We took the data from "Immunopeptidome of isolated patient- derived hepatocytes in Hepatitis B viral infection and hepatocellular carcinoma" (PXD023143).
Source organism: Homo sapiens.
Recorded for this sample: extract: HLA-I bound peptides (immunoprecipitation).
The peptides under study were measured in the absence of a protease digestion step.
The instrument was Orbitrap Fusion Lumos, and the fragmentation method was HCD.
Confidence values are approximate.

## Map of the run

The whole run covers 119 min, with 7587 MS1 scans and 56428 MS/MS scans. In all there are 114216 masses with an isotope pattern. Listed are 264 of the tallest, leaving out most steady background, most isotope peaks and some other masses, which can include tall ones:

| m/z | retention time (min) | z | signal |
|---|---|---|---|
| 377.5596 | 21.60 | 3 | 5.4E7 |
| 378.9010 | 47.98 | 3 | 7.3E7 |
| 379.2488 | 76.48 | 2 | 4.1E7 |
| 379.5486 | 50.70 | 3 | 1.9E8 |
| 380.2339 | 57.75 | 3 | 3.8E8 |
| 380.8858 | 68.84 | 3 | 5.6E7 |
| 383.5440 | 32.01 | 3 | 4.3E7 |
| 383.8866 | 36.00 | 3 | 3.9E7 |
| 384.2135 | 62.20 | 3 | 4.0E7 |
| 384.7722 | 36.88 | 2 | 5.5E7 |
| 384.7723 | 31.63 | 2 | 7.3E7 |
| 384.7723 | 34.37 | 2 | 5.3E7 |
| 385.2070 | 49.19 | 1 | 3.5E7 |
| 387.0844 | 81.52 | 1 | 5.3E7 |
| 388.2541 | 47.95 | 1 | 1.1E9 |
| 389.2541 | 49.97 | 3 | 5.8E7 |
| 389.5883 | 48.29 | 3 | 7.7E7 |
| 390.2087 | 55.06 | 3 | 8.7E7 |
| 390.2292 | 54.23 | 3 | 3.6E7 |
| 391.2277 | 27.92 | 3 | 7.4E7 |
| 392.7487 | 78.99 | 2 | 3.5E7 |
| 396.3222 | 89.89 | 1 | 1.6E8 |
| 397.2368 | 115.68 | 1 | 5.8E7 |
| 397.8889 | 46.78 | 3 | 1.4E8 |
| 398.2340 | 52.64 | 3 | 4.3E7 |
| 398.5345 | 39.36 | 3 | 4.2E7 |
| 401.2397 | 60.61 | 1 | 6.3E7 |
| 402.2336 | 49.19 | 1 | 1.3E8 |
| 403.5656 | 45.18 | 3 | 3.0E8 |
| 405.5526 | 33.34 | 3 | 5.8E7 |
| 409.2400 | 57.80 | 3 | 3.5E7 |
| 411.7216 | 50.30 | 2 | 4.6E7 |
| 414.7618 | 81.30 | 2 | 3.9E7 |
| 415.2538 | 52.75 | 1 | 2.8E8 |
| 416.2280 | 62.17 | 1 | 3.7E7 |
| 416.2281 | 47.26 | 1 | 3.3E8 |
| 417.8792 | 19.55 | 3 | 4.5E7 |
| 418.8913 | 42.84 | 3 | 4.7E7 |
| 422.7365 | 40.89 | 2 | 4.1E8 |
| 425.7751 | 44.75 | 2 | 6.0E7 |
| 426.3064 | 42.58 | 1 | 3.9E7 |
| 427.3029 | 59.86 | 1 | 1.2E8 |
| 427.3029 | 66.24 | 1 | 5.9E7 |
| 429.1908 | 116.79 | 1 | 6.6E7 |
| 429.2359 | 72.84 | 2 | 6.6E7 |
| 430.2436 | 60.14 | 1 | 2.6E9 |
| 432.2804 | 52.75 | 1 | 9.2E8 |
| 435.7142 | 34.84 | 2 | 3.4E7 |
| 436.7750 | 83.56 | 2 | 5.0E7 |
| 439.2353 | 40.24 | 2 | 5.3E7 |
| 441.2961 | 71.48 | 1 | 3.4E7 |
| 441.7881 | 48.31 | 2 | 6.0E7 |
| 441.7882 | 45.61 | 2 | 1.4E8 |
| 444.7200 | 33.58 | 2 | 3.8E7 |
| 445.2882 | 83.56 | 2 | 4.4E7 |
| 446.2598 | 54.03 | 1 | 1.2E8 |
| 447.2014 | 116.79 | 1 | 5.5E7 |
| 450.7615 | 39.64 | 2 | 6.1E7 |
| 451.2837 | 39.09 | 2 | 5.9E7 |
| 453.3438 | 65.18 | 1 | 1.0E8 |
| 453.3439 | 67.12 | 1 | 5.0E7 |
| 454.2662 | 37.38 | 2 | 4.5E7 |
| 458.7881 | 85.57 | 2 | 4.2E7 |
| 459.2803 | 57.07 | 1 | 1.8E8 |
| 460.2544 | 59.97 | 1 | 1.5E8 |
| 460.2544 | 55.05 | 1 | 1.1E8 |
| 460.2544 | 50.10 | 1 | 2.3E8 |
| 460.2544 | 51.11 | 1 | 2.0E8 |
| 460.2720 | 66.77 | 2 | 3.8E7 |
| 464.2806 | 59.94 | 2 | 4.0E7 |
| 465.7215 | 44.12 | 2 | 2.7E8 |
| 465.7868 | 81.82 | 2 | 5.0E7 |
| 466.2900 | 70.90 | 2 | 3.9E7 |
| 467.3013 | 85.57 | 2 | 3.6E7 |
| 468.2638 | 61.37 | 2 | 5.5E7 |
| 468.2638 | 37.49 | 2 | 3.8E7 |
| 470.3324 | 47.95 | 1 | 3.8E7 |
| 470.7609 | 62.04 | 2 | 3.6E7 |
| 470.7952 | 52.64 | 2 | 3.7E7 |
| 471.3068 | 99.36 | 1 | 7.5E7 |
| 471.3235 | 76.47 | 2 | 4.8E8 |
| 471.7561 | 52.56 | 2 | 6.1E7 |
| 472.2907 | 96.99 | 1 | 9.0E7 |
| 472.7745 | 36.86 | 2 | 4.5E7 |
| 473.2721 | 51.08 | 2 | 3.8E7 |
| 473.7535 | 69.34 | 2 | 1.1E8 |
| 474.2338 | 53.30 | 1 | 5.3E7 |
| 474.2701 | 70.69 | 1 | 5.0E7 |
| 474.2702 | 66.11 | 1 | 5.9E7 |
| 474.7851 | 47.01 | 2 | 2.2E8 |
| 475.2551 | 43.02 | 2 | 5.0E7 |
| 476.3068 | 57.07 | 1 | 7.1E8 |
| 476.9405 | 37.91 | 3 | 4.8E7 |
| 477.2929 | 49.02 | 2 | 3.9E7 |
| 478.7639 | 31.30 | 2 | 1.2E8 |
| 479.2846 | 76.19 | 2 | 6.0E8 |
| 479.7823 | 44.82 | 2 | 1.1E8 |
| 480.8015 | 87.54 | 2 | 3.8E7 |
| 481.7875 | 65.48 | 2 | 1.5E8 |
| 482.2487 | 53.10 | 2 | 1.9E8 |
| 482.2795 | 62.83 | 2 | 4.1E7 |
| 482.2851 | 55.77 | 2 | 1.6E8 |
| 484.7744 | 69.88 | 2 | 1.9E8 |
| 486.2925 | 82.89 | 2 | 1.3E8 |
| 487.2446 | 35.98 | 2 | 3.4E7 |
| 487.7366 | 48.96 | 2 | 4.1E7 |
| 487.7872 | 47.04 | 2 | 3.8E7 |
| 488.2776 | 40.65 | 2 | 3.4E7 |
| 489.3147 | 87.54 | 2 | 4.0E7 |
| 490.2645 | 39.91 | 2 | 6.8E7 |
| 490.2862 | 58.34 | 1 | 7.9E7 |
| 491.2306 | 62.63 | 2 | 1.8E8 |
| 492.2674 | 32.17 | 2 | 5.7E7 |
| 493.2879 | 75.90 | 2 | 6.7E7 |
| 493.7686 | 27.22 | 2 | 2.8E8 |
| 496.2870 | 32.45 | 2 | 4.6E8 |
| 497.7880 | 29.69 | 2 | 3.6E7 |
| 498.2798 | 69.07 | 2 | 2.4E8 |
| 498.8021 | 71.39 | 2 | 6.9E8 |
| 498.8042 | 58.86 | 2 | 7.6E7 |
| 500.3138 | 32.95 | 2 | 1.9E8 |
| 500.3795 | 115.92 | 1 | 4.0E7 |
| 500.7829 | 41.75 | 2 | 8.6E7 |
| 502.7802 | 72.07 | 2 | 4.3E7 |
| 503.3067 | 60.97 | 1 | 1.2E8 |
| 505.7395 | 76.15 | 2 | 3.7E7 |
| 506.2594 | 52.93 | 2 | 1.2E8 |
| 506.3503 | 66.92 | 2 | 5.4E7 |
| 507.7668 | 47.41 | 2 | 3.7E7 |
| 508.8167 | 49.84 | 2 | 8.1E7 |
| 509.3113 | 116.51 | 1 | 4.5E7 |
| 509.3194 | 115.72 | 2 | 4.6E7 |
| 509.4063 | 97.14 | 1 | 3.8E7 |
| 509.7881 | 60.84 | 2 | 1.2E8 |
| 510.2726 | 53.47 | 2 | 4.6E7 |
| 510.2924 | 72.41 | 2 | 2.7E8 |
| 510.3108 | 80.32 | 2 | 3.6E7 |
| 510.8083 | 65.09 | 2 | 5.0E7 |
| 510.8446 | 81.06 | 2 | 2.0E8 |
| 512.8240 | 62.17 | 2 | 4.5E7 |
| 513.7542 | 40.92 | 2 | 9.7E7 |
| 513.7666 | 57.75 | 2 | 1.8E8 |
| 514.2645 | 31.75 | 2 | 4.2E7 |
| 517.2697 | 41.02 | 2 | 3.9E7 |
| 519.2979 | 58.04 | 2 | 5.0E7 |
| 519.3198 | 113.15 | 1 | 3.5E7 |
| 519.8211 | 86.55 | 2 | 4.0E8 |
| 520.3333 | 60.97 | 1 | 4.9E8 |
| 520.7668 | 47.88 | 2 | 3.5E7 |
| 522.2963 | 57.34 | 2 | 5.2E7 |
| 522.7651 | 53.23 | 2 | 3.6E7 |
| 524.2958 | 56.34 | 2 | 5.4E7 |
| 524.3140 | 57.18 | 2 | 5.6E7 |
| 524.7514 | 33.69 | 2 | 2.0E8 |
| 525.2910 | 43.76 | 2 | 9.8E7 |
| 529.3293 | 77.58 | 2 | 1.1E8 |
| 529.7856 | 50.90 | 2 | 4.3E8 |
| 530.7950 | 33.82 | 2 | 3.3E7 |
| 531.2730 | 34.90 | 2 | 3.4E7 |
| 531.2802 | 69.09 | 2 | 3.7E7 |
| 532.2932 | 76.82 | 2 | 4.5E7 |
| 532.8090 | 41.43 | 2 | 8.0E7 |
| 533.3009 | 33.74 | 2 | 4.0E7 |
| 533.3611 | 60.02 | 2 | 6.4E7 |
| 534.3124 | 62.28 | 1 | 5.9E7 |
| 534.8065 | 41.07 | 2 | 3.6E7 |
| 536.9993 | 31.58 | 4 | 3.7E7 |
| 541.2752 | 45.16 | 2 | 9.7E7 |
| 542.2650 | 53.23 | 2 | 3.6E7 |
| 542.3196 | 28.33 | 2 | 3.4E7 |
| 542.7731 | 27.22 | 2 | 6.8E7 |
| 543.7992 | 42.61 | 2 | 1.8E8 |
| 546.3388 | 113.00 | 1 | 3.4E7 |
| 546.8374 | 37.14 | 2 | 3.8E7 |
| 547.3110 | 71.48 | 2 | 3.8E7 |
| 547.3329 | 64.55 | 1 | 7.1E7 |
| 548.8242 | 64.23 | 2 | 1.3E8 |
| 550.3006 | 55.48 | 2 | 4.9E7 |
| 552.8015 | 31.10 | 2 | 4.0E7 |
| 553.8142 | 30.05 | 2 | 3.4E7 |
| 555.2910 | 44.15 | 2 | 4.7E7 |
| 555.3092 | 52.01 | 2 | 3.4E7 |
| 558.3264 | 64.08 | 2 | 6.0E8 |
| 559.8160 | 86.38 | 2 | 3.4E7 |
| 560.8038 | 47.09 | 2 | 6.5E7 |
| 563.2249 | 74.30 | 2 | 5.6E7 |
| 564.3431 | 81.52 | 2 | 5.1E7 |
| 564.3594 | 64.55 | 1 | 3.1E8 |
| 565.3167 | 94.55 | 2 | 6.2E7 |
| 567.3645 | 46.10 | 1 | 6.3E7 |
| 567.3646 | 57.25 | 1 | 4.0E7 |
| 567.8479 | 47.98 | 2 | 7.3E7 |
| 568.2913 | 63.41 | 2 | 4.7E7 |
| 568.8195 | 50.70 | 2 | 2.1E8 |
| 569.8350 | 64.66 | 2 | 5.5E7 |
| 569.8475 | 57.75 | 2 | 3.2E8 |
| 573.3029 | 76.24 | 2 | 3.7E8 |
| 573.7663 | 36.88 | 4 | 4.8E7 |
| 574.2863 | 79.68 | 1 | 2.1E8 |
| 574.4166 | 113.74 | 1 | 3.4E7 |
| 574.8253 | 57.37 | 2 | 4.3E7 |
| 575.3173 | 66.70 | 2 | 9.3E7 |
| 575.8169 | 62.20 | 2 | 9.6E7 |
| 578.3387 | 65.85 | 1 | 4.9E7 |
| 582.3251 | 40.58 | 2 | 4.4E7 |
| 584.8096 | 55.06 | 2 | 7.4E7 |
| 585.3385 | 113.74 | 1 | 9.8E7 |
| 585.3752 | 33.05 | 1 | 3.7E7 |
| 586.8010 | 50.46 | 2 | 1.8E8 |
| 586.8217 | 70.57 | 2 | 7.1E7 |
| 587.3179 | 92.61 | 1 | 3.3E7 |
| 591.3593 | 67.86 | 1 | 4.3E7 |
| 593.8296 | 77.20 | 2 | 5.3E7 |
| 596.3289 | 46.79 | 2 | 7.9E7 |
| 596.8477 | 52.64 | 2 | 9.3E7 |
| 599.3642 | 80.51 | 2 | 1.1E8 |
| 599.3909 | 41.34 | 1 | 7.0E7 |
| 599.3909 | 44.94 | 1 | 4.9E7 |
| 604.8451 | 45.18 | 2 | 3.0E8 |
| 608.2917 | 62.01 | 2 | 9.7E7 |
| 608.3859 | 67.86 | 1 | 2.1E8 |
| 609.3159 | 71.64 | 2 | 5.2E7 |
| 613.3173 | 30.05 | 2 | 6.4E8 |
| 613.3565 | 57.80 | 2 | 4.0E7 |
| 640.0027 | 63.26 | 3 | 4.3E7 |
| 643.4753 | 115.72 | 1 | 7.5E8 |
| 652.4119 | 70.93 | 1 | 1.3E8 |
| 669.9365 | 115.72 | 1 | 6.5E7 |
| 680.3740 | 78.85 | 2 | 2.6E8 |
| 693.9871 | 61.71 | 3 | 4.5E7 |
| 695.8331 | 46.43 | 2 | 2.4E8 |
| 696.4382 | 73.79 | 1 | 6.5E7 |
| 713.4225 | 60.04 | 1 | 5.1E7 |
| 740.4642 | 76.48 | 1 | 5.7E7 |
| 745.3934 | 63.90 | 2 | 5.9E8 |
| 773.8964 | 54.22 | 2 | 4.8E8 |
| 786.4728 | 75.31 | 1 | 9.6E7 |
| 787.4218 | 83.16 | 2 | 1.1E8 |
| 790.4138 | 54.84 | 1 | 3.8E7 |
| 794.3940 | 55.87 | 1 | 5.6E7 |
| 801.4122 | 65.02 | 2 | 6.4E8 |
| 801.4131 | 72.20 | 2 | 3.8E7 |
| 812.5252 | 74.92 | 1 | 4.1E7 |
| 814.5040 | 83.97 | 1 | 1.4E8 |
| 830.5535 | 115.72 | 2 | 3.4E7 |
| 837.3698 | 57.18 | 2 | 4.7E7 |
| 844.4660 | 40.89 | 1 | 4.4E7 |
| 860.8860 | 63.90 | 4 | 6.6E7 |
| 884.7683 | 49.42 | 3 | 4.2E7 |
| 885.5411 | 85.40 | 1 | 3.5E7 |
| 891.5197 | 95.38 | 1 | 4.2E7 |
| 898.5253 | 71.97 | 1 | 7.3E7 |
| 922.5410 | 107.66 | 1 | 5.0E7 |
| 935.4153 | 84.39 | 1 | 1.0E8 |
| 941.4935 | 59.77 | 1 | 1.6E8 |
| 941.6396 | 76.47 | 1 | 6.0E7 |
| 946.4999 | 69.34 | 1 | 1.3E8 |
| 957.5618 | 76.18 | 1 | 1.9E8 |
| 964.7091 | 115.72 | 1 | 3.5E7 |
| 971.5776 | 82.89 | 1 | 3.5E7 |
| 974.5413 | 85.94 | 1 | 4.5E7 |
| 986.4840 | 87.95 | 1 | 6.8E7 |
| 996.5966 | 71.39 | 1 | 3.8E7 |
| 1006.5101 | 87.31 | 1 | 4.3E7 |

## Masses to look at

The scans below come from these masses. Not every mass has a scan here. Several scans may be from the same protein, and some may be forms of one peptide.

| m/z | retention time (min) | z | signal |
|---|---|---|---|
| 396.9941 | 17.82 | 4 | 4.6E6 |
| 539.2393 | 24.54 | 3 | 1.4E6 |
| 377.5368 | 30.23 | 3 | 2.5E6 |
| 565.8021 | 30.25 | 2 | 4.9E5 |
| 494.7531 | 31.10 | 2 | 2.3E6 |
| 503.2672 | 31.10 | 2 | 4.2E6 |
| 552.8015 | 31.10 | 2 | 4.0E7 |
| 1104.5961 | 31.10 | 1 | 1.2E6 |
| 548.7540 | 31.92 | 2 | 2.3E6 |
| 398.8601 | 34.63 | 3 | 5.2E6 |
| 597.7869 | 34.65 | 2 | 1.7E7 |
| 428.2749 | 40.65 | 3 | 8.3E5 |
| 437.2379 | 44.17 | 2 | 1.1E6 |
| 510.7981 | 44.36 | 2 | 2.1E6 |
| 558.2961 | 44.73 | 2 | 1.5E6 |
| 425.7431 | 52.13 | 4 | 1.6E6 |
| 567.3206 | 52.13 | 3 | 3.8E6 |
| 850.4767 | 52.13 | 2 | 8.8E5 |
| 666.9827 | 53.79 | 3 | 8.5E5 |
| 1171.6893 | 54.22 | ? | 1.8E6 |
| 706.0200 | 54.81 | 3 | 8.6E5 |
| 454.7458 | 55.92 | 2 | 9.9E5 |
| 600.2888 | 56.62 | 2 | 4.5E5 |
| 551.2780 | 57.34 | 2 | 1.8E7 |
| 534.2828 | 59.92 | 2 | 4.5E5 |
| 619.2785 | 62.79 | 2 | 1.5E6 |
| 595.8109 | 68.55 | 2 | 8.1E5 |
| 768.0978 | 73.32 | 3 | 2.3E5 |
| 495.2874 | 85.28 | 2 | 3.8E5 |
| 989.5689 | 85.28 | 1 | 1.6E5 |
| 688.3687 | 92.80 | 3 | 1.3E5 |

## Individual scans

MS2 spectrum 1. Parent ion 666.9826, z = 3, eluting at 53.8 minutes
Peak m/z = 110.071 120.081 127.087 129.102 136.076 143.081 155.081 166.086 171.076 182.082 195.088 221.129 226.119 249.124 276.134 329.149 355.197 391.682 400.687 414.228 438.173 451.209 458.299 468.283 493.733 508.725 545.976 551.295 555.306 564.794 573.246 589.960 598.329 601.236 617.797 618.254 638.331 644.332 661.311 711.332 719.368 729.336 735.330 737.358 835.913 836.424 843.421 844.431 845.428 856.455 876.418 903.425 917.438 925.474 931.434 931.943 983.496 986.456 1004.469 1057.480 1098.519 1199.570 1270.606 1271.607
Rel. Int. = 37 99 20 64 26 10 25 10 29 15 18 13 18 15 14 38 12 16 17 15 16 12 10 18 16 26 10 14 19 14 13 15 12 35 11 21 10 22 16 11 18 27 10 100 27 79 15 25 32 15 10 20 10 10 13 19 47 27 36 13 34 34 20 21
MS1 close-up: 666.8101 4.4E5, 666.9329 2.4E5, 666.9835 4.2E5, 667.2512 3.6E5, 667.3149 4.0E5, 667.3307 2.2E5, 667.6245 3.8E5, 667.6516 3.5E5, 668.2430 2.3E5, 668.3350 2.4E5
Peak identities:
737.358  y7
120.081  imm F
836.424  y8
983.496  y9
110.071  imm H
601.236  b5
1199.570  y11
1098.519  y10
729.336  b6
136.076  imm Y
508.725  b9^2+
1271.607  y12 M+1
1270.606  y12
931.943  y17^2+ M+1
195.088  b2
400.687  b7^2+
661.311  prec-NH3^3+
391.682  b7-H2O^2+
438.173  b4
249.124  y2-H2O
551.295  y5
931.434  y17^2+
573.246  a5
451.209  b8^2+
166.086  y1
917.438  b17^2+
Leading candidate: HGDQYKATDFVADRAGTF (confidence 99%)
Source protein: Isocitrate dehydrogenase [NADP], mitochondrial (IDH2, P48735)
Probable co-eluting peptide: FQKEDSPATFY, charge 2, m/z 666.81; its peaks: y1 182.082, b2 276.134, y2 329.149, b6 735.330, b8 903.425, b9 1004.469, y9 1057.480

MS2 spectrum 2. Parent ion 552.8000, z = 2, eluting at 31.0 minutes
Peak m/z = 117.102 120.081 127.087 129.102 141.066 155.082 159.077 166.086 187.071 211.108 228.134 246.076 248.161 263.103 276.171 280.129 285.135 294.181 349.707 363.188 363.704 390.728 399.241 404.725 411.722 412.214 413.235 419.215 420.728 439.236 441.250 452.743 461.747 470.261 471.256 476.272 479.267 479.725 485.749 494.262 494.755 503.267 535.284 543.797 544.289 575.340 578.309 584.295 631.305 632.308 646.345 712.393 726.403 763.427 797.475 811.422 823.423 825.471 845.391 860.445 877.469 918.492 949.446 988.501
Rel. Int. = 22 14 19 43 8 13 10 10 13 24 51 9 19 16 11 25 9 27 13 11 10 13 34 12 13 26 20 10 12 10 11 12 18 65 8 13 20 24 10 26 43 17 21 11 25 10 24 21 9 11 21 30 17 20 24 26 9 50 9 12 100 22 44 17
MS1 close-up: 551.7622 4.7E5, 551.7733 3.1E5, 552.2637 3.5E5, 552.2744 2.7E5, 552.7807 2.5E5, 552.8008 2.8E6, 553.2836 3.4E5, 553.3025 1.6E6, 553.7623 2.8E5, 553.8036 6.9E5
Peak identities:
877.469  y7
470.261  b8^2+
228.134  b2
494.755  y8-NH3^2+
294.181  y2
811.422  b7
544.289  prec-NH3^2+
211.108  b2-NH3
578.309  y4
646.345  b6-H2O
763.427  y6
461.747  b8-NH3^2+
988.501  y8-NH3
503.267  y8^2+
120.081  imm F
860.445  y7-NH3
276.171  y2-H2O
543.797  prec-H2O^2+
441.250  y3
439.236  y7^2+
166.086  y1
285.135  int(HF)
Leading candidate: VQNGKHFKF (confidence 99%)
Source protein: Fatty acid-binding protein, liver (FABP1, P07148)
Probable co-eluting peptide: ADGGTQVIDTK, charge 2, m/z 552.78; its peaks: b2 187.071, y2 248.161, y3 363.188, y4 476.272, y5 575.340, y9 918.492

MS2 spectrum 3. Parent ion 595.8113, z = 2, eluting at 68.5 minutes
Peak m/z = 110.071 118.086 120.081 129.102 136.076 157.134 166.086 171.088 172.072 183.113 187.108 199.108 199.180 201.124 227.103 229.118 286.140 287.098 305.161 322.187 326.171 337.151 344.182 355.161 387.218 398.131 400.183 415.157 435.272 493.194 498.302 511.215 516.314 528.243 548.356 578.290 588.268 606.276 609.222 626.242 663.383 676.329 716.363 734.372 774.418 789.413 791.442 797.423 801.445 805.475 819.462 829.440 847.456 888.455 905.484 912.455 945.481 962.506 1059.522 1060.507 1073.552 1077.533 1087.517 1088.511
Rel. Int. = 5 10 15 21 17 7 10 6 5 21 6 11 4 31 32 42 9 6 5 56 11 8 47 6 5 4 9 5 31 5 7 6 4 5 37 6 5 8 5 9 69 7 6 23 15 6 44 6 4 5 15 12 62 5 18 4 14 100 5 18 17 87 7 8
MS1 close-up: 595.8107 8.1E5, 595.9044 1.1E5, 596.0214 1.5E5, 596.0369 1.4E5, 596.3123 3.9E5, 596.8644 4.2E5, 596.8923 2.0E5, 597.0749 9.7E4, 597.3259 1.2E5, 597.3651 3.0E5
Peak identities:
962.506  y8
1077.533  y9
663.383  y5
322.187  y2
791.442  y6
229.118  b2
548.356  y4
201.124  a2
435.272  y3
905.484  y7
1060.507  y9-NH3
120.081  imm F
774.418  y6-NH3
945.481  y8-NH3
166.086  y1
286.140  b3
400.183  b4
626.242  b6-NH3
498.302  int(DLIR)
511.215  b5-NH3
287.098  int(DGN)
305.161  y2-NH3
1059.522  y9-H2O
387.218  y6-H2O^2+
172.072  int(GN)
528.243  b5
415.157  int(DGNQ)
888.455  y7-NH3
Leading candidate: LDGNQDLIRF (confidence 99%)
Source protein: Isocitrate dehydrogenase [NADP], mitochondrial (IDH2, P48735)

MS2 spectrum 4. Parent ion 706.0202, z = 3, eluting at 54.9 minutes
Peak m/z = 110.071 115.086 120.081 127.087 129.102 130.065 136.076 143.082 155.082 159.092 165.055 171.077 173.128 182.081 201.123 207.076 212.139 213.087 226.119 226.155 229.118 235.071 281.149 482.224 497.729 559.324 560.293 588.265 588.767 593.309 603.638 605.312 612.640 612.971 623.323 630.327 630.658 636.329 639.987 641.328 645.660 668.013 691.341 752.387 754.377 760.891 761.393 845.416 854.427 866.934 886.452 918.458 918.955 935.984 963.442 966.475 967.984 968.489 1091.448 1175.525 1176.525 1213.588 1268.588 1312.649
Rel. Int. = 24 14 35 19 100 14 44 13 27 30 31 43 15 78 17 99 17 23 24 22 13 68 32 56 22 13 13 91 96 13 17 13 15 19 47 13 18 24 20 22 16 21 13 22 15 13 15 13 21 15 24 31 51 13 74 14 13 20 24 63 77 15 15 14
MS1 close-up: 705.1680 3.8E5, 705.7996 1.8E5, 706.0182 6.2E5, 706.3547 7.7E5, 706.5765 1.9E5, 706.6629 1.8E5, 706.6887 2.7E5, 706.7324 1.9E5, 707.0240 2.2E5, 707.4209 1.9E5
Peak identities:
182.081  y1
918.955  b16^2+ M+1
623.323  b5
136.076  imm Y
120.081  imm F
281.149  y2
918.458  b16^2+
159.092  imm W
752.387  b14-NH3^2+
968.489  b17^2+ M+1
212.139  b2-CH4SO
1268.588  y11
761.393  b14^2+ M+1
845.416  b15-NH3^2+
967.984  b17^2+
760.891  b14^2+
559.324  b5-CH4SO
605.312  b5-H2O
Leading candidate: KM(ox)VFTPKDGSGVKEWEVY (confidence 90%)
Source protein: Isocitrate dehydrogenase [NADP], mitochondrial (IDH2, P48735)

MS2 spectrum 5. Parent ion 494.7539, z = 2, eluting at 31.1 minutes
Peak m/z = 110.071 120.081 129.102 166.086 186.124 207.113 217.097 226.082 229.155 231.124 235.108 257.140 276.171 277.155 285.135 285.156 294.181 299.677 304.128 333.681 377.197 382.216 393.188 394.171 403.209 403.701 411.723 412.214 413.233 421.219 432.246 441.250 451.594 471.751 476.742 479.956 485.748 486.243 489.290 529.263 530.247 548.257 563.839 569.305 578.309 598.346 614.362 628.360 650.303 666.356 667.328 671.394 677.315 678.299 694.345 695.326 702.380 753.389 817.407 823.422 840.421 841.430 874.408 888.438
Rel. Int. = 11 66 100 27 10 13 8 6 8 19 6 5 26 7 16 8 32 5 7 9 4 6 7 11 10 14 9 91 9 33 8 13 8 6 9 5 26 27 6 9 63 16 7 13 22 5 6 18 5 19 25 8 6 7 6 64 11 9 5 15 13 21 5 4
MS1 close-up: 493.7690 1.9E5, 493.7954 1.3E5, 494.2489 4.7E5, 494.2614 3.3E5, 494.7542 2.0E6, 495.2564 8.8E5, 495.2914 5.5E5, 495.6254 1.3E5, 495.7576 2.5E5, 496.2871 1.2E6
Compared with scan 2, this peptide measures about 116.09 Da lighter. Shared peaks include scan 2's y1, y2, y3 and y4. Moved by the same mass, divided by the ion's charge: that scan's b7 to 695.326 (b6 here), b8^2+ to 412.214 (b7^2+ here).
Peak identities:
412.214  b7^2+
120.081  imm F
695.326  b6
530.247  b5-H2O
294.181  y2
486.243  prec-NH3^2+
166.086  y1
485.748  prec-H2O^2+
276.171  y2-H2O
667.328  a6
578.309  y4
548.257  b5
285.135  int(HF)
823.422  b7
403.701  b7-NH3^2+
441.250  y3
110.071  imm H
394.171  b4-NH3
186.124  int(GK)
403.209  b7-H2O^2+
413.233  int(KHF)
678.299  b6-NH3
393.188  b4-H2O
277.155  y2-NH3
226.082  b2
382.216  y6^2+
677.315  b6-H2O
257.140  int(HF-CO)
Leading candidate: (pyro)-QNGKHFKF (confidence 99%)
Source protein: Fatty acid-binding protein, liver (FABP1, P07148)
Probable co-eluting peptide: FSSPHGKDL, charge 2, m/z 494.25; its peaks: b2 235.108, y4 432.246, y5 569.305, y6 666.356, y7 753.389, y8 840.421

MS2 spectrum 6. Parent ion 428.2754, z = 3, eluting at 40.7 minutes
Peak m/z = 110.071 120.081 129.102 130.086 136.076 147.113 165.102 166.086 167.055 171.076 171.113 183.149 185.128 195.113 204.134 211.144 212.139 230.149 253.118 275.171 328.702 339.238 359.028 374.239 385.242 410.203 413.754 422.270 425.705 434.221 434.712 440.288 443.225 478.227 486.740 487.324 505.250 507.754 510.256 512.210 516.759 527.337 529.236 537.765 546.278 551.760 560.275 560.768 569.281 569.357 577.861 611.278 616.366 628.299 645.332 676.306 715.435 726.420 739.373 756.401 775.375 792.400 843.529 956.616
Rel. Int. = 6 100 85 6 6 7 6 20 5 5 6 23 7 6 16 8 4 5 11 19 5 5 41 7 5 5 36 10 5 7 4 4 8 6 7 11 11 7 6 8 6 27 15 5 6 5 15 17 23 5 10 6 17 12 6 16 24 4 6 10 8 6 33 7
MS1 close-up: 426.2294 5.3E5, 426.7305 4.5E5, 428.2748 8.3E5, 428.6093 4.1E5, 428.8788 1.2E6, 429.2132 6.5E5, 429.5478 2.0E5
Peak identities:
129.102  y1-H2O
413.754  y8-NH3^2+
843.529  y8
527.337  y10^2+
715.435  y7
275.171  y3
616.366  y6
204.134  y2
487.324  y5
422.270  y8^2+
577.861  y11^2+
147.113  y1
374.239  y4
956.616  y9
130.086  y1-NH3
339.238  int(PIK)
230.149  b2
440.288  b4
212.139  b2-H2O
Leading candidate: KTPIKVELVAGK (confidence 99%)
Source protein: CDGSH iron-sulfur domain-containing protein 3, mitochondrial (CISD3, P0C7P0)

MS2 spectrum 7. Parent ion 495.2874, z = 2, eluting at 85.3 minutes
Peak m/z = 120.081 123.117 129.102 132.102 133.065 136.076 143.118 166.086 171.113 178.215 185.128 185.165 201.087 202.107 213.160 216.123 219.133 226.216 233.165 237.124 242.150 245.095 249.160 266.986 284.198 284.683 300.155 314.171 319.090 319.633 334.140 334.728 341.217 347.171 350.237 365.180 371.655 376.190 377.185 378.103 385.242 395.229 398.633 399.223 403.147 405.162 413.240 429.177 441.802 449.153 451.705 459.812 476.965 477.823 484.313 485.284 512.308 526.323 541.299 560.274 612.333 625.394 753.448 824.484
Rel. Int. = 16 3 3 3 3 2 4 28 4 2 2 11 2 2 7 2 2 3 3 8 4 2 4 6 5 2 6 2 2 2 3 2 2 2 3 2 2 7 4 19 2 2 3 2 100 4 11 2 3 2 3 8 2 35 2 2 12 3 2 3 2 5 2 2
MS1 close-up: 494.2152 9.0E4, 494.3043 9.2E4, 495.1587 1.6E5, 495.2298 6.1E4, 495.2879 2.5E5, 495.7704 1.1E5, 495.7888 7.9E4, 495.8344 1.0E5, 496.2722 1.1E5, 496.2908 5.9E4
Peak identities:
166.086  y1
120.081  imm F
512.308  b5
413.240  b4
185.165  a2
237.124  y2
213.160  b2
300.155  int(AEV)
284.198  b3
625.394  b6
347.171  y3-H2O
385.242  a4
484.313  a5
341.217  int(VIQ)
753.448  b7
314.171  int(LAE)
824.484  b8
365.180  y3
395.229  b4-H2O
Leading candidate: VLAEVIQAF (confidence 99%)
Source protein: Protein C10 (C12orf57, Q99622)

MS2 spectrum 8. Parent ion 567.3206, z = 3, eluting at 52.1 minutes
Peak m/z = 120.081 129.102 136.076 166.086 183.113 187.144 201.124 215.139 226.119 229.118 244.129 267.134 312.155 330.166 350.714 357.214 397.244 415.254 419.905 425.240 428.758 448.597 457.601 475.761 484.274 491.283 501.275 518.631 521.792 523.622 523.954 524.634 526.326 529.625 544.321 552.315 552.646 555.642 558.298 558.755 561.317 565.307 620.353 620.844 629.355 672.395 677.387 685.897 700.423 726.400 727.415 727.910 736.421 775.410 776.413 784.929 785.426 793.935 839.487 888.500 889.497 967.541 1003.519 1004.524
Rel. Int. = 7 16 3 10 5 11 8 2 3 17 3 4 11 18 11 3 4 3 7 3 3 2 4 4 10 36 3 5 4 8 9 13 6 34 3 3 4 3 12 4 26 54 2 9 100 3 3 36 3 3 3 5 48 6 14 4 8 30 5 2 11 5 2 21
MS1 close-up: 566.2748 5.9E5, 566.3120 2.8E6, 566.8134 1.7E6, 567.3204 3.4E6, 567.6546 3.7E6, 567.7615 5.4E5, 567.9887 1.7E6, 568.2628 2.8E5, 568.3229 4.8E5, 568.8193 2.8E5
Peak identities:
629.355  y11^2+
565.307  y10^2+
736.421  y13^2+
491.283  y13^3+
685.897  y12^2+
529.625  y14^3+
793.935  y14^2+
561.317  prec-H2O^3+
330.166  b3
229.118  b2
350.714  y6^2+
312.155  b3-H2O
187.144  int(TI-CO)
620.844  y11-NH3^2+
201.124  a2
785.426  y14-NH3^2+
727.910  y13-NH3^2+
521.792  y9^2+
457.601  y12^3+
784.929  y14-H2O^2+
727.415  y13-H2O^2+
700.423  y6
544.321  y5
677.387  y12-NH3^2+
425.240  b4-H2O
620.353  y11-H2O^2+
215.139  int(TI)
Leading candidate: LDTIKSNLDRALGRQ (confidence 99%)
Source protein: Isocitrate dehydrogenase [NADP], mitochondrial (IDH2, P48735)

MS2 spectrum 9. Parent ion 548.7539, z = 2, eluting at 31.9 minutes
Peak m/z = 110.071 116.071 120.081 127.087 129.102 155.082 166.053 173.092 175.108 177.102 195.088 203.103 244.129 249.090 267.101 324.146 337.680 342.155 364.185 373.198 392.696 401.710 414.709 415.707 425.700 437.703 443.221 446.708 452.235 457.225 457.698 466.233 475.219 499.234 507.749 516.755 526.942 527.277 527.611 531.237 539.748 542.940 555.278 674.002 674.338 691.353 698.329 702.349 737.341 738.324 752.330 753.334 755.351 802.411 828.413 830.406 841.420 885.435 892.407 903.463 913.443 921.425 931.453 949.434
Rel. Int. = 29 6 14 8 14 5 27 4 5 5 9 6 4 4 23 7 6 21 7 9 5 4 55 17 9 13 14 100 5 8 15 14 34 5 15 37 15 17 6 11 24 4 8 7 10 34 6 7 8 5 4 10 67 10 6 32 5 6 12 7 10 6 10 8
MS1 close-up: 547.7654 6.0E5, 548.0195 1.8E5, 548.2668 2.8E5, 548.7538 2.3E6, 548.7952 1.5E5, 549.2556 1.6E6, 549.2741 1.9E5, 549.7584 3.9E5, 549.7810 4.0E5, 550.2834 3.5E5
Peak identities:
446.708  y7^2+
755.351  y6
414.709  y7-CH4SO^2+
516.755  prec-CH4SO^2+
691.353  y6-CH4SO
475.219  y8^2+
830.406  b7
110.071  imm H
166.053  y1
539.748  prec-H2O^2+
267.101  y2
342.155  b3
415.707  b7^2+
443.221  y8-CH4SO^2+
120.081  imm F
466.233  b8^2+
437.703  y7-H2O^2+
892.407  y7
913.443  b8-H2O
802.411  a7
931.453  b8
195.088  int(GH)
737.341  y6-H2O
555.278  b5
949.434  y8
457.225  b8-H2O^2+
324.146  b3-H2O
903.463  a8
702.349  b6
203.103  y2-CH4SO
885.435  y8-CH4SO
828.413  y7-CH4SO
698.329  y5
177.102  a2
738.324  y6-NH3
249.090  y2-H2O
Leading candidate: FGHGRFQTM(ox) (confidence 99%)
Source protein: Large ribosomal subunit protein uL3 (RPL3, P39023)

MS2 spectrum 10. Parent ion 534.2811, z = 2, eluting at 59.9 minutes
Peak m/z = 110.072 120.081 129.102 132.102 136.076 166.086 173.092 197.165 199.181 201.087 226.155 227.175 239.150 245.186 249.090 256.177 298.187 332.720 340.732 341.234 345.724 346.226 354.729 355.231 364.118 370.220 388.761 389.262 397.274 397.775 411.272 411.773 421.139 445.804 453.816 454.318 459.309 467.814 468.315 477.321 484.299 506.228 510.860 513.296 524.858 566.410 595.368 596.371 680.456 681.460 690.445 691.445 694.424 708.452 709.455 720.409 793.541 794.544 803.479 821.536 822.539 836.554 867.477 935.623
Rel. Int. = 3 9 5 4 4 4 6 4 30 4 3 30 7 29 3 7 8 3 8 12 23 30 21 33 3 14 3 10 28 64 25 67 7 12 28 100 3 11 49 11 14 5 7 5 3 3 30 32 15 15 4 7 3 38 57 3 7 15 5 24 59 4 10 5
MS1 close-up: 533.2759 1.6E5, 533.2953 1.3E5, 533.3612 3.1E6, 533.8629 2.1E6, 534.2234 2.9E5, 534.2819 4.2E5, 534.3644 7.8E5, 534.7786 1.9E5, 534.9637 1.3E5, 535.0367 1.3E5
Peak identities:
867.477  y7
120.081  imm F
173.092  a2
803.479  y7-CH4SO
201.087  b2
132.102  y1
720.409  y6
Leading candidate: AEFARIM(ox)TL (confidence 40%)
Source protein: Alpha-actinin-2 (ACTN2, P35609), if the peptide is right
Probable co-eluting peptide: VRNPKILLL, charge 2, m/z 533.36; its peaks: y2 245.186, b2 256.177, b3 370.220, b5 595.368, b6 708.452, b7 821.536

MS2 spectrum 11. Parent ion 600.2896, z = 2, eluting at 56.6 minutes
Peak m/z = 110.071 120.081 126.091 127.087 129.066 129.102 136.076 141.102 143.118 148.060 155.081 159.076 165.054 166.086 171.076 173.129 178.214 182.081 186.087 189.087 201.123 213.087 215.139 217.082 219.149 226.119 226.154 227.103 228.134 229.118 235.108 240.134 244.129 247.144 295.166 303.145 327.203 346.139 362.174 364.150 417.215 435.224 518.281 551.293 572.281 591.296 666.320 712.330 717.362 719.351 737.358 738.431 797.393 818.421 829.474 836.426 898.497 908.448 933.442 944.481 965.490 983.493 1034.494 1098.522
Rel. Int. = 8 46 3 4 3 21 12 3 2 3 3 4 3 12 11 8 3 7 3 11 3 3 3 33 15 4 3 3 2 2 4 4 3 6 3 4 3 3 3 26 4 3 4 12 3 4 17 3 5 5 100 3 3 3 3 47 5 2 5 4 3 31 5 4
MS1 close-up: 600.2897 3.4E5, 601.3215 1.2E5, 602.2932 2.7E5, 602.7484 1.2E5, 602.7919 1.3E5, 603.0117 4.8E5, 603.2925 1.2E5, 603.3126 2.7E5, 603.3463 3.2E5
Relative to scan 1, this peptide measures about 799.36 Da lighter. Shared peaks include that scan's y1, y5, y7, y8, y9 and y10.
Peak identities:
737.358  y7
836.426  y8
120.081  imm F
217.082  b2
983.493  y9
364.150  b3
666.320  y6
219.149  int(FV-CO)
166.086  y1
551.293  y5
189.087  a2
247.144  int(FV)
719.351  y7-H2O
933.442  b9
1034.494  b10
1098.522  y10
159.076  int(GT)
818.421  y8-H2O
346.139  b3-H2O
129.066  int(AG)
965.490  y9-H2O
Leading candidate: TDFVADRAGTF (confidence 99%)
Source protein: Isocitrate dehydrogenase [NADP], mitochondrial (IDH2, P48735)

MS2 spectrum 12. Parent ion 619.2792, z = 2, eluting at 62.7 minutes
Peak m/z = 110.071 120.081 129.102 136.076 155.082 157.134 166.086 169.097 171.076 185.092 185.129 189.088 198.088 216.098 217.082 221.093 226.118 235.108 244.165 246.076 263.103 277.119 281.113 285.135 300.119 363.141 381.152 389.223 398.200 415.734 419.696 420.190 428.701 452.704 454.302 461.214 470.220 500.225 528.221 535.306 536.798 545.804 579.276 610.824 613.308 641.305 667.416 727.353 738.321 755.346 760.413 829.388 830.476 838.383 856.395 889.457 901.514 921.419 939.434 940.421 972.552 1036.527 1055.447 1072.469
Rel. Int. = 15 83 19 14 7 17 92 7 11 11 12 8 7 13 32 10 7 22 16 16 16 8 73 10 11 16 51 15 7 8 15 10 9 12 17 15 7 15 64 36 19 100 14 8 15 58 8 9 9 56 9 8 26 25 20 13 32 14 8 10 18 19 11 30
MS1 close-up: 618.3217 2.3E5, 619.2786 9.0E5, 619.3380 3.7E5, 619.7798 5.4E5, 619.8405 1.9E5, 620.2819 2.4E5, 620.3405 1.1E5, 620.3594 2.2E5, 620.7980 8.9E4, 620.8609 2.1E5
Peak identities:
166.086  y1
120.081  imm F
281.113  y2
528.221  b4
641.305  b5
755.346  b6
381.152  b3
217.082  int(TD)
1072.469  b9
838.383  b7-H2O
856.395  b7
263.103  y2-H2O
363.141  b3-H2O
613.308  a5
110.071  imm H
500.225  a4
419.696  b7-H2O^2+
216.098  a2
1055.447  b9-NH3
285.135  int(HF)
420.190  b7-NH3^2+
940.421  b8-NH3
428.701  b7^2+
738.321  b6-NH3
727.353  a6
939.434  b8-H2O
189.088  int(TD-CO)
470.220  b8-H2O^2+
Leading candidate: NEHFLNTTDF (confidence 99%)
Source protein: Isocitrate dehydrogenase [NADP], mitochondrial (IDH2, P48735)

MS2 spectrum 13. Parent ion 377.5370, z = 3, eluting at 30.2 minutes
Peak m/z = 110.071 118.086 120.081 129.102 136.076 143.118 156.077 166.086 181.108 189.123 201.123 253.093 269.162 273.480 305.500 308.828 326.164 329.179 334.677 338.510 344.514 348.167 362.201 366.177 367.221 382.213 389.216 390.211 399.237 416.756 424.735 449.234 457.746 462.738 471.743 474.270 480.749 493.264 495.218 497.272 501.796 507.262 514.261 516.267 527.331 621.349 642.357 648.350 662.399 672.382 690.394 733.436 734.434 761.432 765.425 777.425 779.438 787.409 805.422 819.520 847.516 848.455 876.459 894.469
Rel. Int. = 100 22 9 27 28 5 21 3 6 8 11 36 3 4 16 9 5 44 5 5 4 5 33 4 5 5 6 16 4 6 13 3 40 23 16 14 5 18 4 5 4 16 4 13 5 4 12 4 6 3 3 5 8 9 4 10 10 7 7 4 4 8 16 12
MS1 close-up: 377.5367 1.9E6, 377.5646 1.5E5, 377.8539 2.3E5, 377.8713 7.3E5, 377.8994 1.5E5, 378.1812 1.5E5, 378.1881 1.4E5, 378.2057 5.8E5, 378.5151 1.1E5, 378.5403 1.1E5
Peak identities:
110.071  imm H
253.093  b2
136.076  imm Y
462.738  b7-H2O^2+
118.086  y1
507.262  b8^2+
471.743  b7^2+
390.211  b6^2+
189.123  y2
527.331  int(LERK)
348.167  b3-H2O
497.272  y8^2+
326.164  b5^2+
495.218  b4
399.237  int(LER)
366.177  b3
514.261  int(DLER)
765.425  y6
Leading candidate: HDLERKYAV (confidence 99%)
Source protein: Nucleosome assembly protein 1-like 1 (NAP1L1, P55209)

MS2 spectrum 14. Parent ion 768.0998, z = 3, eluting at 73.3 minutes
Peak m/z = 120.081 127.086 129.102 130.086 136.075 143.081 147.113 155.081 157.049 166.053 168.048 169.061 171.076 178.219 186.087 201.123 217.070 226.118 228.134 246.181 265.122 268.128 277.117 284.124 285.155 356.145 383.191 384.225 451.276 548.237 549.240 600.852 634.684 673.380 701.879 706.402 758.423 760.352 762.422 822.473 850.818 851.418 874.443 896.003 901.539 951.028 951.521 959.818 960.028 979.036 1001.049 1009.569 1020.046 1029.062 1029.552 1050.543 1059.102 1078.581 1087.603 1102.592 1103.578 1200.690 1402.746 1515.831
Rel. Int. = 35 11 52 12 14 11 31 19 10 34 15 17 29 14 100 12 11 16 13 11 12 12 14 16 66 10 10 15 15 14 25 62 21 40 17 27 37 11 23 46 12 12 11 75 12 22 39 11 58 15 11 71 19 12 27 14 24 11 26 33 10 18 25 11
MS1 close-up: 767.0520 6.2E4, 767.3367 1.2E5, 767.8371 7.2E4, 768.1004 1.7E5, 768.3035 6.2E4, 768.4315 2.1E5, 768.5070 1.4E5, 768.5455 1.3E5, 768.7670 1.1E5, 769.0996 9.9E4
Peak identities: nothing assigned
Leading candidate: no confident match

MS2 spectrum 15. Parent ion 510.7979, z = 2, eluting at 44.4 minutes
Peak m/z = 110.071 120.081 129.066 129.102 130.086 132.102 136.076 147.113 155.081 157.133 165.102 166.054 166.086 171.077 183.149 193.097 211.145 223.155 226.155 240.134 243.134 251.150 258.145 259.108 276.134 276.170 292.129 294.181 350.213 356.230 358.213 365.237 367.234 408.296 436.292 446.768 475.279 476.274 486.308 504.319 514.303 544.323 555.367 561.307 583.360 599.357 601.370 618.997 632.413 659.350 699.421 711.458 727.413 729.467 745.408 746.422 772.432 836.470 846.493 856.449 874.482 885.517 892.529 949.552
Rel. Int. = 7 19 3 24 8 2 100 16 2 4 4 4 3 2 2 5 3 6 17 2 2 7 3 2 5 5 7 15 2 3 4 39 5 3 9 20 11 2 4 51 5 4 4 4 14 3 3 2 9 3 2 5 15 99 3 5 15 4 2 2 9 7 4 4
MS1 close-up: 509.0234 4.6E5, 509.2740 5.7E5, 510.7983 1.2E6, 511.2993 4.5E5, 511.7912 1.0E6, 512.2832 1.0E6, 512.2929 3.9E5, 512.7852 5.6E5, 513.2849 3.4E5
Peak identities:
136.076  imm Y
729.467  y6
504.319  y4
365.237  y6^2+
129.102  y1-H2O
446.768  y7^2+
120.081  imm F
226.155  int(PK)
147.113  y1
294.181  y2
727.413  b7
583.360  int(PKPIF)
475.279  y8^2+
632.413  y5
874.482  b8
436.292  int(PKPI)
130.086  y1-NH3
292.129  b3
276.170  y2-H2O
949.552  y8
892.529  y7
486.308  y4-H2O
358.213  int(PIF)
129.066  b2
211.145  int(PI)
699.421  a7
183.149  int(PI-CO)
846.493  a8
Leading candidate: AGYPKPIFK (confidence 99%)
Source protein: Proteoglycan 4 (PRG4, Q92954)

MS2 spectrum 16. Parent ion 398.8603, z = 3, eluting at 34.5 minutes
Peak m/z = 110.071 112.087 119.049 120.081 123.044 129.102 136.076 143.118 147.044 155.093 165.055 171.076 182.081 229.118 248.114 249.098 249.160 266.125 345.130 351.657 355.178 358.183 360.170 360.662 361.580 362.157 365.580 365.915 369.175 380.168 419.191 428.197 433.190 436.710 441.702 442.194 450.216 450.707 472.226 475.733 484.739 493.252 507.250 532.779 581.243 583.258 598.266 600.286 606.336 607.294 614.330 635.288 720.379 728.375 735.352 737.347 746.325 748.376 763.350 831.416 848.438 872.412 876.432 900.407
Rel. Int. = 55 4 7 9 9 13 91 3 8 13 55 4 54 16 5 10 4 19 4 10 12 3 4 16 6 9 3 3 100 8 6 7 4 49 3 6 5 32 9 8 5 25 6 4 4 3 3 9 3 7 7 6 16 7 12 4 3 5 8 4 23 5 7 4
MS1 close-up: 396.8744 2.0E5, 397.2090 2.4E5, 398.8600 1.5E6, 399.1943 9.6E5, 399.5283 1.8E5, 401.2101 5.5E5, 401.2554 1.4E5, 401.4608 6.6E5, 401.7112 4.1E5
Peak identities:
369.175  b6^2+
136.076  imm Y
110.071  imm H
182.081  y1
450.707  b7^2+
266.125  b2
360.662  b6-NH3^2+
249.098  b2-NH3
472.226  int(NSNR)
362.157  b3-H2O
380.168  b3
728.375  y5
614.330  y4
507.250  b8^2+
442.194  b7-NH3^2+
248.114  b2-H2O
872.412  a7
900.407  b7
360.170  b6-H2O^2+
737.347  b6
581.243  b5
112.087  imm R-NH3
358.183  int(SNR)
441.702  b7-H2O^2+
Leading candidate: HQNSNRYLY (confidence 99%)
Source protein: Serum amyloid A-4 protein (SAA4, P35542)

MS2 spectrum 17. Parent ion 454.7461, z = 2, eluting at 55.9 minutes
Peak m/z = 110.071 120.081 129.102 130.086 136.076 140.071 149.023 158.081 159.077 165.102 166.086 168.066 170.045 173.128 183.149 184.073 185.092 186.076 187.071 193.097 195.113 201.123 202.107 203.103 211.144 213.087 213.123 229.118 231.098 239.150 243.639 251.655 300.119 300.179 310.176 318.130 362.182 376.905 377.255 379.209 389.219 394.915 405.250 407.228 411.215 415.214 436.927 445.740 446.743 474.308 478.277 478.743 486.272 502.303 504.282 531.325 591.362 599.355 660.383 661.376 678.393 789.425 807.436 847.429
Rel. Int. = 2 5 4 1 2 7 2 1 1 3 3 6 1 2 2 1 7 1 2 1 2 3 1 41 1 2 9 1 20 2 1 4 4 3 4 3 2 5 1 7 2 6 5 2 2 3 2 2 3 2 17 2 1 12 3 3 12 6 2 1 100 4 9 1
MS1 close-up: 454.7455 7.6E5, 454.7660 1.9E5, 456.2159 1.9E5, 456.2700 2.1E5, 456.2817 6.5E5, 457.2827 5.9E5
Peak identities:
678.393  y6
203.103  a2
231.098  b2
478.277  y4
591.362  y5
807.436  y7
379.209  y3
120.081  imm F
789.425  y7-H2O
300.119  b3-H2O
318.130  b3
166.086  y1
201.123  int(SL)
173.128  int(SL-CO)
362.182  y3-NH3
660.383  y6-H2O
445.740  prec-H2O^2+
213.087  b2-H2O
Leading candidate: TESLVRGF (confidence 99%)
Source protein: E3 ubiquitin-protein ligase HECW2 (HECW2, Q9P2P5)

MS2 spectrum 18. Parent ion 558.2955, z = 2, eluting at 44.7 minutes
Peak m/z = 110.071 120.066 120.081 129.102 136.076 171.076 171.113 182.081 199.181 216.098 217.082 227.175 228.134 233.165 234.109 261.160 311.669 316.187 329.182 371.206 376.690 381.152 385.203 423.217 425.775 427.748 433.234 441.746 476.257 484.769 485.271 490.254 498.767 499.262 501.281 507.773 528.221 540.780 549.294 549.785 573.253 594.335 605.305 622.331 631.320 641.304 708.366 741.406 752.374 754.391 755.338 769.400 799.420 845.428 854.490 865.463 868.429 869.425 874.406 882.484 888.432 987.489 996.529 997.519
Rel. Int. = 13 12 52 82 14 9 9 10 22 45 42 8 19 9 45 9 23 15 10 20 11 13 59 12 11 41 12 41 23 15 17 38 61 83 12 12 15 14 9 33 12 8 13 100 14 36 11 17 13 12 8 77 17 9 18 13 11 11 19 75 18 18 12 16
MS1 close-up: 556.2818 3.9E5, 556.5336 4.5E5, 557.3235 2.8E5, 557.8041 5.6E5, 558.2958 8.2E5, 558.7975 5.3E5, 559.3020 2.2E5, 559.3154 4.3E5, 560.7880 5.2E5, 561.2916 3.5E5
Peak identities:
622.331  b5
769.400  b6
882.484  b7
498.767  b8^2+
385.203  b6^2+
120.081  imm F
216.098  y2-H2O
234.109  y2
217.082  y2-NH3
441.746  b7^2+
490.254  b8-NH3^2+
549.785  prec-NH3^2+
311.669  b5^2+
874.406  y7
228.134  int(LN)
854.490  a7
987.489  y8
485.271  b4
741.406  a6
528.221  int(NEHF)
631.320  y5
605.305  b5-NH3
381.152  int(NEH)
110.071  imm H
752.374  b6-NH3
865.463  b7-NH3
996.529  b8
120.066  y1
433.234  b7-NH3^2+
376.690  b6-NH3^2+
329.182  y3-H2O
549.294  prec-H2O^2+
233.165  int(FL-CO)
261.160  int(FL)
594.335  a5
Leading candidate: KLNEHFLNT (confidence 99%)
Source protein: Isocitrate dehydrogenase [NADP], mitochondrial (IDH2, P48735)

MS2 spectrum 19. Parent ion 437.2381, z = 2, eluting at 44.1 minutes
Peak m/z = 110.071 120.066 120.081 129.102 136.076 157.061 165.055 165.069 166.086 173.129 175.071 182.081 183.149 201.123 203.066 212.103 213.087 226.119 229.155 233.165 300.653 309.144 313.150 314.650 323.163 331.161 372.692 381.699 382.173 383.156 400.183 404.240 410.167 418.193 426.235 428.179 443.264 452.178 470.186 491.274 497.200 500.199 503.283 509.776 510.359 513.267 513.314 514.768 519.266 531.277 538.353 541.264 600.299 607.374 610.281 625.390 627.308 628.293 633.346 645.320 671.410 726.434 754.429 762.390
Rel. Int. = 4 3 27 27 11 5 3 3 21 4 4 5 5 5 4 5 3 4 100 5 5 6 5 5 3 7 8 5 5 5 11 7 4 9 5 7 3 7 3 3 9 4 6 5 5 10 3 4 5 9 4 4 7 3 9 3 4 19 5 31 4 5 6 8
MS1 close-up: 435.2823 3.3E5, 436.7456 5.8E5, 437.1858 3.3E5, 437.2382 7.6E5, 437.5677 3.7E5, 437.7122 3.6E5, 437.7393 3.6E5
Peak identities:
229.155  y2
645.320  b6
628.293  b6-NH3
400.183  b4-H2O
513.267  b5-H2O
418.193  b4
531.277  b5
331.161  b3
503.283  a5
201.123  int(SI)
314.650  b6-NH3^2+
313.150  b3-H2O
212.103  int(NP)
671.410  y6
203.066  b2
175.071  a2
627.308  b6-H2O
173.129  int(SI-CO)
323.163  b6^2+
443.264  int(KSIN)
Leading candidate: SDKSINPL (confidence 95%)
Source protein: Large ribosomal subunit protein uL3 (RPL3, P39023)

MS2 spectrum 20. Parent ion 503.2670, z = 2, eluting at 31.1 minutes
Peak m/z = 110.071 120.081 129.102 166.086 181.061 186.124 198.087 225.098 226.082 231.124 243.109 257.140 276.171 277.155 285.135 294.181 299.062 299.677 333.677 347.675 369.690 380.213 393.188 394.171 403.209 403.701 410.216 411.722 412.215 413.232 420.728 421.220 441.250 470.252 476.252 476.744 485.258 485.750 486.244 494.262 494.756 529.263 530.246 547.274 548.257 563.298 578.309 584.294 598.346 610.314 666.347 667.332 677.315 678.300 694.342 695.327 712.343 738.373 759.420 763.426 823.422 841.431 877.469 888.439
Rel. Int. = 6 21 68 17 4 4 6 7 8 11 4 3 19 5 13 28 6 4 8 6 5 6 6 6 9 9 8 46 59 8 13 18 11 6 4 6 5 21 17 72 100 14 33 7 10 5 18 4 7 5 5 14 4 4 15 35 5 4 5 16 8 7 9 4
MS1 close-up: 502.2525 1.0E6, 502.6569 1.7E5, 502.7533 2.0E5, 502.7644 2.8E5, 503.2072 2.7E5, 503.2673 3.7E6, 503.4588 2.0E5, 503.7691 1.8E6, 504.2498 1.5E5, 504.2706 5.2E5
Relative to scan 5, the neutral mass is about 17.03 Da heavier. Shared peaks include scan 5's y1, y2, y3 and y4. Shifted by that mass, divided by the ion's charge: that scan's b2 to 243.109, b7^2+ to 420.728.
Peak identities:
494.756  prec-NH3^2+
494.262  prec-H2O^2+
412.215  b7-NH3^2+
411.722  b7-H2O^2+
695.327  b6-NH3
294.181  y2
120.081  imm F
276.171  y2-H2O
578.309  y4
166.086  y1
763.426  y6
694.342  b6-H2O
420.728  b7^2+
285.135  int(HF)
441.250  y3
548.257  b5-NH3
877.469  y7
413.232  int(KHF)
823.422  b7-NH3
226.082  b2-NH3
410.216  b4-H2O
225.098  b2-H2O
547.274  b5-H2O
110.071  imm H
347.675  b6-H2O^2+
470.252  int(GKHF)
277.155  y2-NH3
186.124  int(GK)
243.109  b2
257.140  int(HF-CO)
Leading candidate: QNGKHFKF (confidence 99%)
Source protein: Fatty acid-binding protein, liver (FABP1, P07148)

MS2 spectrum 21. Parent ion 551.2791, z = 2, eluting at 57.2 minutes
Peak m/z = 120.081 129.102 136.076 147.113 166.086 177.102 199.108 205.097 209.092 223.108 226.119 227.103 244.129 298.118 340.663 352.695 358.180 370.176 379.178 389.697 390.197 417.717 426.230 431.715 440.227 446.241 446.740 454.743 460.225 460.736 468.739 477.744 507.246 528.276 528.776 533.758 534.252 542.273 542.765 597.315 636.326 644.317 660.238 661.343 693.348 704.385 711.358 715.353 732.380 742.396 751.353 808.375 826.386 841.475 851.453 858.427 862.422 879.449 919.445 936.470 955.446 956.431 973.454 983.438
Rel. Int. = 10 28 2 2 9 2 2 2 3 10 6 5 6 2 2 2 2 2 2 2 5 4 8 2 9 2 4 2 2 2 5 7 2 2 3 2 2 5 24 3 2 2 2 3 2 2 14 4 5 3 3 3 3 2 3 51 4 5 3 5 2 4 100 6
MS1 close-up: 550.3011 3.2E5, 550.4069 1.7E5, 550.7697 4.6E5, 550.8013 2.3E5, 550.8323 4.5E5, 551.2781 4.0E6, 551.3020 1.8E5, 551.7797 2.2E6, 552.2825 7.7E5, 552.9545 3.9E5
Peak identities:
973.454  y8
858.427  y7
542.765  prec-NH3^2+
711.358  y6
120.081  imm F
223.108  y2
166.086  y1
440.227  b7^2+
244.129  b2
226.119  b2-H2O
879.449  b7
468.739  b8^2+
542.273  prec-H2O^2+
732.380  b6
936.470  b8
227.103  b2-NH3
715.353  b6-NH3
862.422  b7-NH3
956.431  y8-NH3
597.315  y5
919.445  b8-NH3
851.453  a7
661.343  b5
431.715  b7-NH3^2+
460.225  b8-NH3^2+
370.176  y3
704.385  a6
955.446  y8-H2O
358.180  b6-NH3^2+
205.097  y2-H2O
644.317  b5-NH3
Leading candidate: KDFNRAFGF (confidence 99%)
Source protein: Pterin-4-alpha-carbinolamine dehydratase (PCBD1, P61457)

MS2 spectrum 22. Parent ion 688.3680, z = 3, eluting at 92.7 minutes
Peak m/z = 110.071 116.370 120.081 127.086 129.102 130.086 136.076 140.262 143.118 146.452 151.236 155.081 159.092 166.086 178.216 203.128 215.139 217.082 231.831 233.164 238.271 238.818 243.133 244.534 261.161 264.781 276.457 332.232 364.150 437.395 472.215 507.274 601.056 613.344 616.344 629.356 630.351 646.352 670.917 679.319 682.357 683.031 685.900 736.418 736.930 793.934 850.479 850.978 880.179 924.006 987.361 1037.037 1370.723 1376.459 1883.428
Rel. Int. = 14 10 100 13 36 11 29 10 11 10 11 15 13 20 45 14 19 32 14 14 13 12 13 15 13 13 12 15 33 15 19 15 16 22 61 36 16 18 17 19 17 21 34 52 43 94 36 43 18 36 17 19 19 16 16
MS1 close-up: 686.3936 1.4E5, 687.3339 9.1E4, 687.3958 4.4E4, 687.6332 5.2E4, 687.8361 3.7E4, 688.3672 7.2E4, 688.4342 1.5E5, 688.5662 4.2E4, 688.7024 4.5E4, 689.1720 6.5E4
Against scan 8, the neutral mass is about 363.14 Da heavier. Shared peaks include that scan's y11^2+, y12^2+, y13^2+ and y14^2+.
Peak identities:
120.081  imm F
793.934  y14^2+
616.344  y16^3+
736.418  y13^2+
850.978  y15^2+ M+1
924.006  y16^2+
629.356  y11^2+
850.479  y15^2+
685.900  y12^2+
364.150  b3
217.082  b2
682.357  prec-H2O^3+
Leading candidate: TDFLDTIKSNLDRALGRQ (confidence 90%)
Source protein: Isocitrate dehydrogenase [NADP], mitochondrial (IDH2, P48735)

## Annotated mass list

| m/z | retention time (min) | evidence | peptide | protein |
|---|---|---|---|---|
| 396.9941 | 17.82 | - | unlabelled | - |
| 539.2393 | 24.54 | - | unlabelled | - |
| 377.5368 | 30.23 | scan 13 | HDLERKYAV | NAP1L1 |
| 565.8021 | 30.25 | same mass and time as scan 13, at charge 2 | HDLERKYAV | NAP1L1 |
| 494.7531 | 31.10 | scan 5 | (pyro)-QNGKHFKF | FABP1 |
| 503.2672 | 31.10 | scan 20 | QNGKHFKF | FABP1 |
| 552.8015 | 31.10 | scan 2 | VQNGKHFKF | FABP1 |
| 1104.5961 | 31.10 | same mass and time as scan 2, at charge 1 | VQNGKHFKF | FABP1 |
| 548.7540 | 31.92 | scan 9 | FGHGRFQTM(ox) | RPL3 |
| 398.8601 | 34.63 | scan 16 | HQNSNRYLY | SAA4 |
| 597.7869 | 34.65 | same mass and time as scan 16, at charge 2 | HQNSNRYLY | SAA4 |
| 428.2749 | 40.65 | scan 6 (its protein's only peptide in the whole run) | KTPIKVELVAGK | CISD3 (rests on one peptide) |
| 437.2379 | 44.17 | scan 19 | SDKSINPL | RPL3 |
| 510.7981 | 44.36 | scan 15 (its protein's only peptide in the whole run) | AGYPKPIFK | PRG4 (rests on one peptide) |
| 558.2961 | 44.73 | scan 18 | KLNEHFLNT | IDH2 |
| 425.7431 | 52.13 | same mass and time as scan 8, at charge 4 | LDTIKSNLDRALGRQ | IDH2 |
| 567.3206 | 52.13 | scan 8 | LDTIKSNLDRALGRQ | IDH2 |
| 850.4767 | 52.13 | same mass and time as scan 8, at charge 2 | LDTIKSNLDRALGRQ | IDH2 |
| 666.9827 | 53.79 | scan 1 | HGDQYKATDFVADRAGTF | IDH2 |
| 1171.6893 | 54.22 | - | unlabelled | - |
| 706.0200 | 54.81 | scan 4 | KM(ox)VFTPKDGSGVKEWEVY | IDH2 |
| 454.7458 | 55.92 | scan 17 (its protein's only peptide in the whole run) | TESLVRGF | HECW2 (rests on one peptide) |
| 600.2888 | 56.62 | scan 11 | TDFVADRAGTF | IDH2 |
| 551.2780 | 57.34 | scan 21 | KDFNRAFGF | PCBD1 |
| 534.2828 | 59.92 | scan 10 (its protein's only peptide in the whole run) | AEFARIM(ox)TL (only a guess) | ACTN2, if the peptide is right (rests on one peptide) |
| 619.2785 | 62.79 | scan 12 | NEHFLNTTDF | IDH2 |
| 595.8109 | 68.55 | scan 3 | LDGNQDLIRF | IDH2 |
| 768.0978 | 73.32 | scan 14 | unlabelled | - |
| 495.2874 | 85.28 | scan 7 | VLAEVIQAF | C12orf57 |
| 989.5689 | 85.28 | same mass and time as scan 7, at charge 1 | VLAEVIQAF | C12orf57 |
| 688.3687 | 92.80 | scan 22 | TDFLDTIKSNLDRALGRQ | IDH2 |

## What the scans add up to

- Scans 1, 3, 4, 8, 11, 12, 18 and 22: 8 peptides of Isocitrate dehydrogenase [NADP], mitochondrial (IDH2, P48735). These scans cover residues 175-210, 385-394 and 426-452 of its 452 residues.
- Scans 2, 5 and 20: 2 peptides of Fatty acid-binding protein, liver (FABP1, P07148). These scans cover residues 42-50 of its 127 residues.
- Scans 9 and 19: 2 peptides of Large ribosomal subunit protein uL3 (RPL3, P39023). These scans cover residues 310-317 and 374-382 of its 403 residues.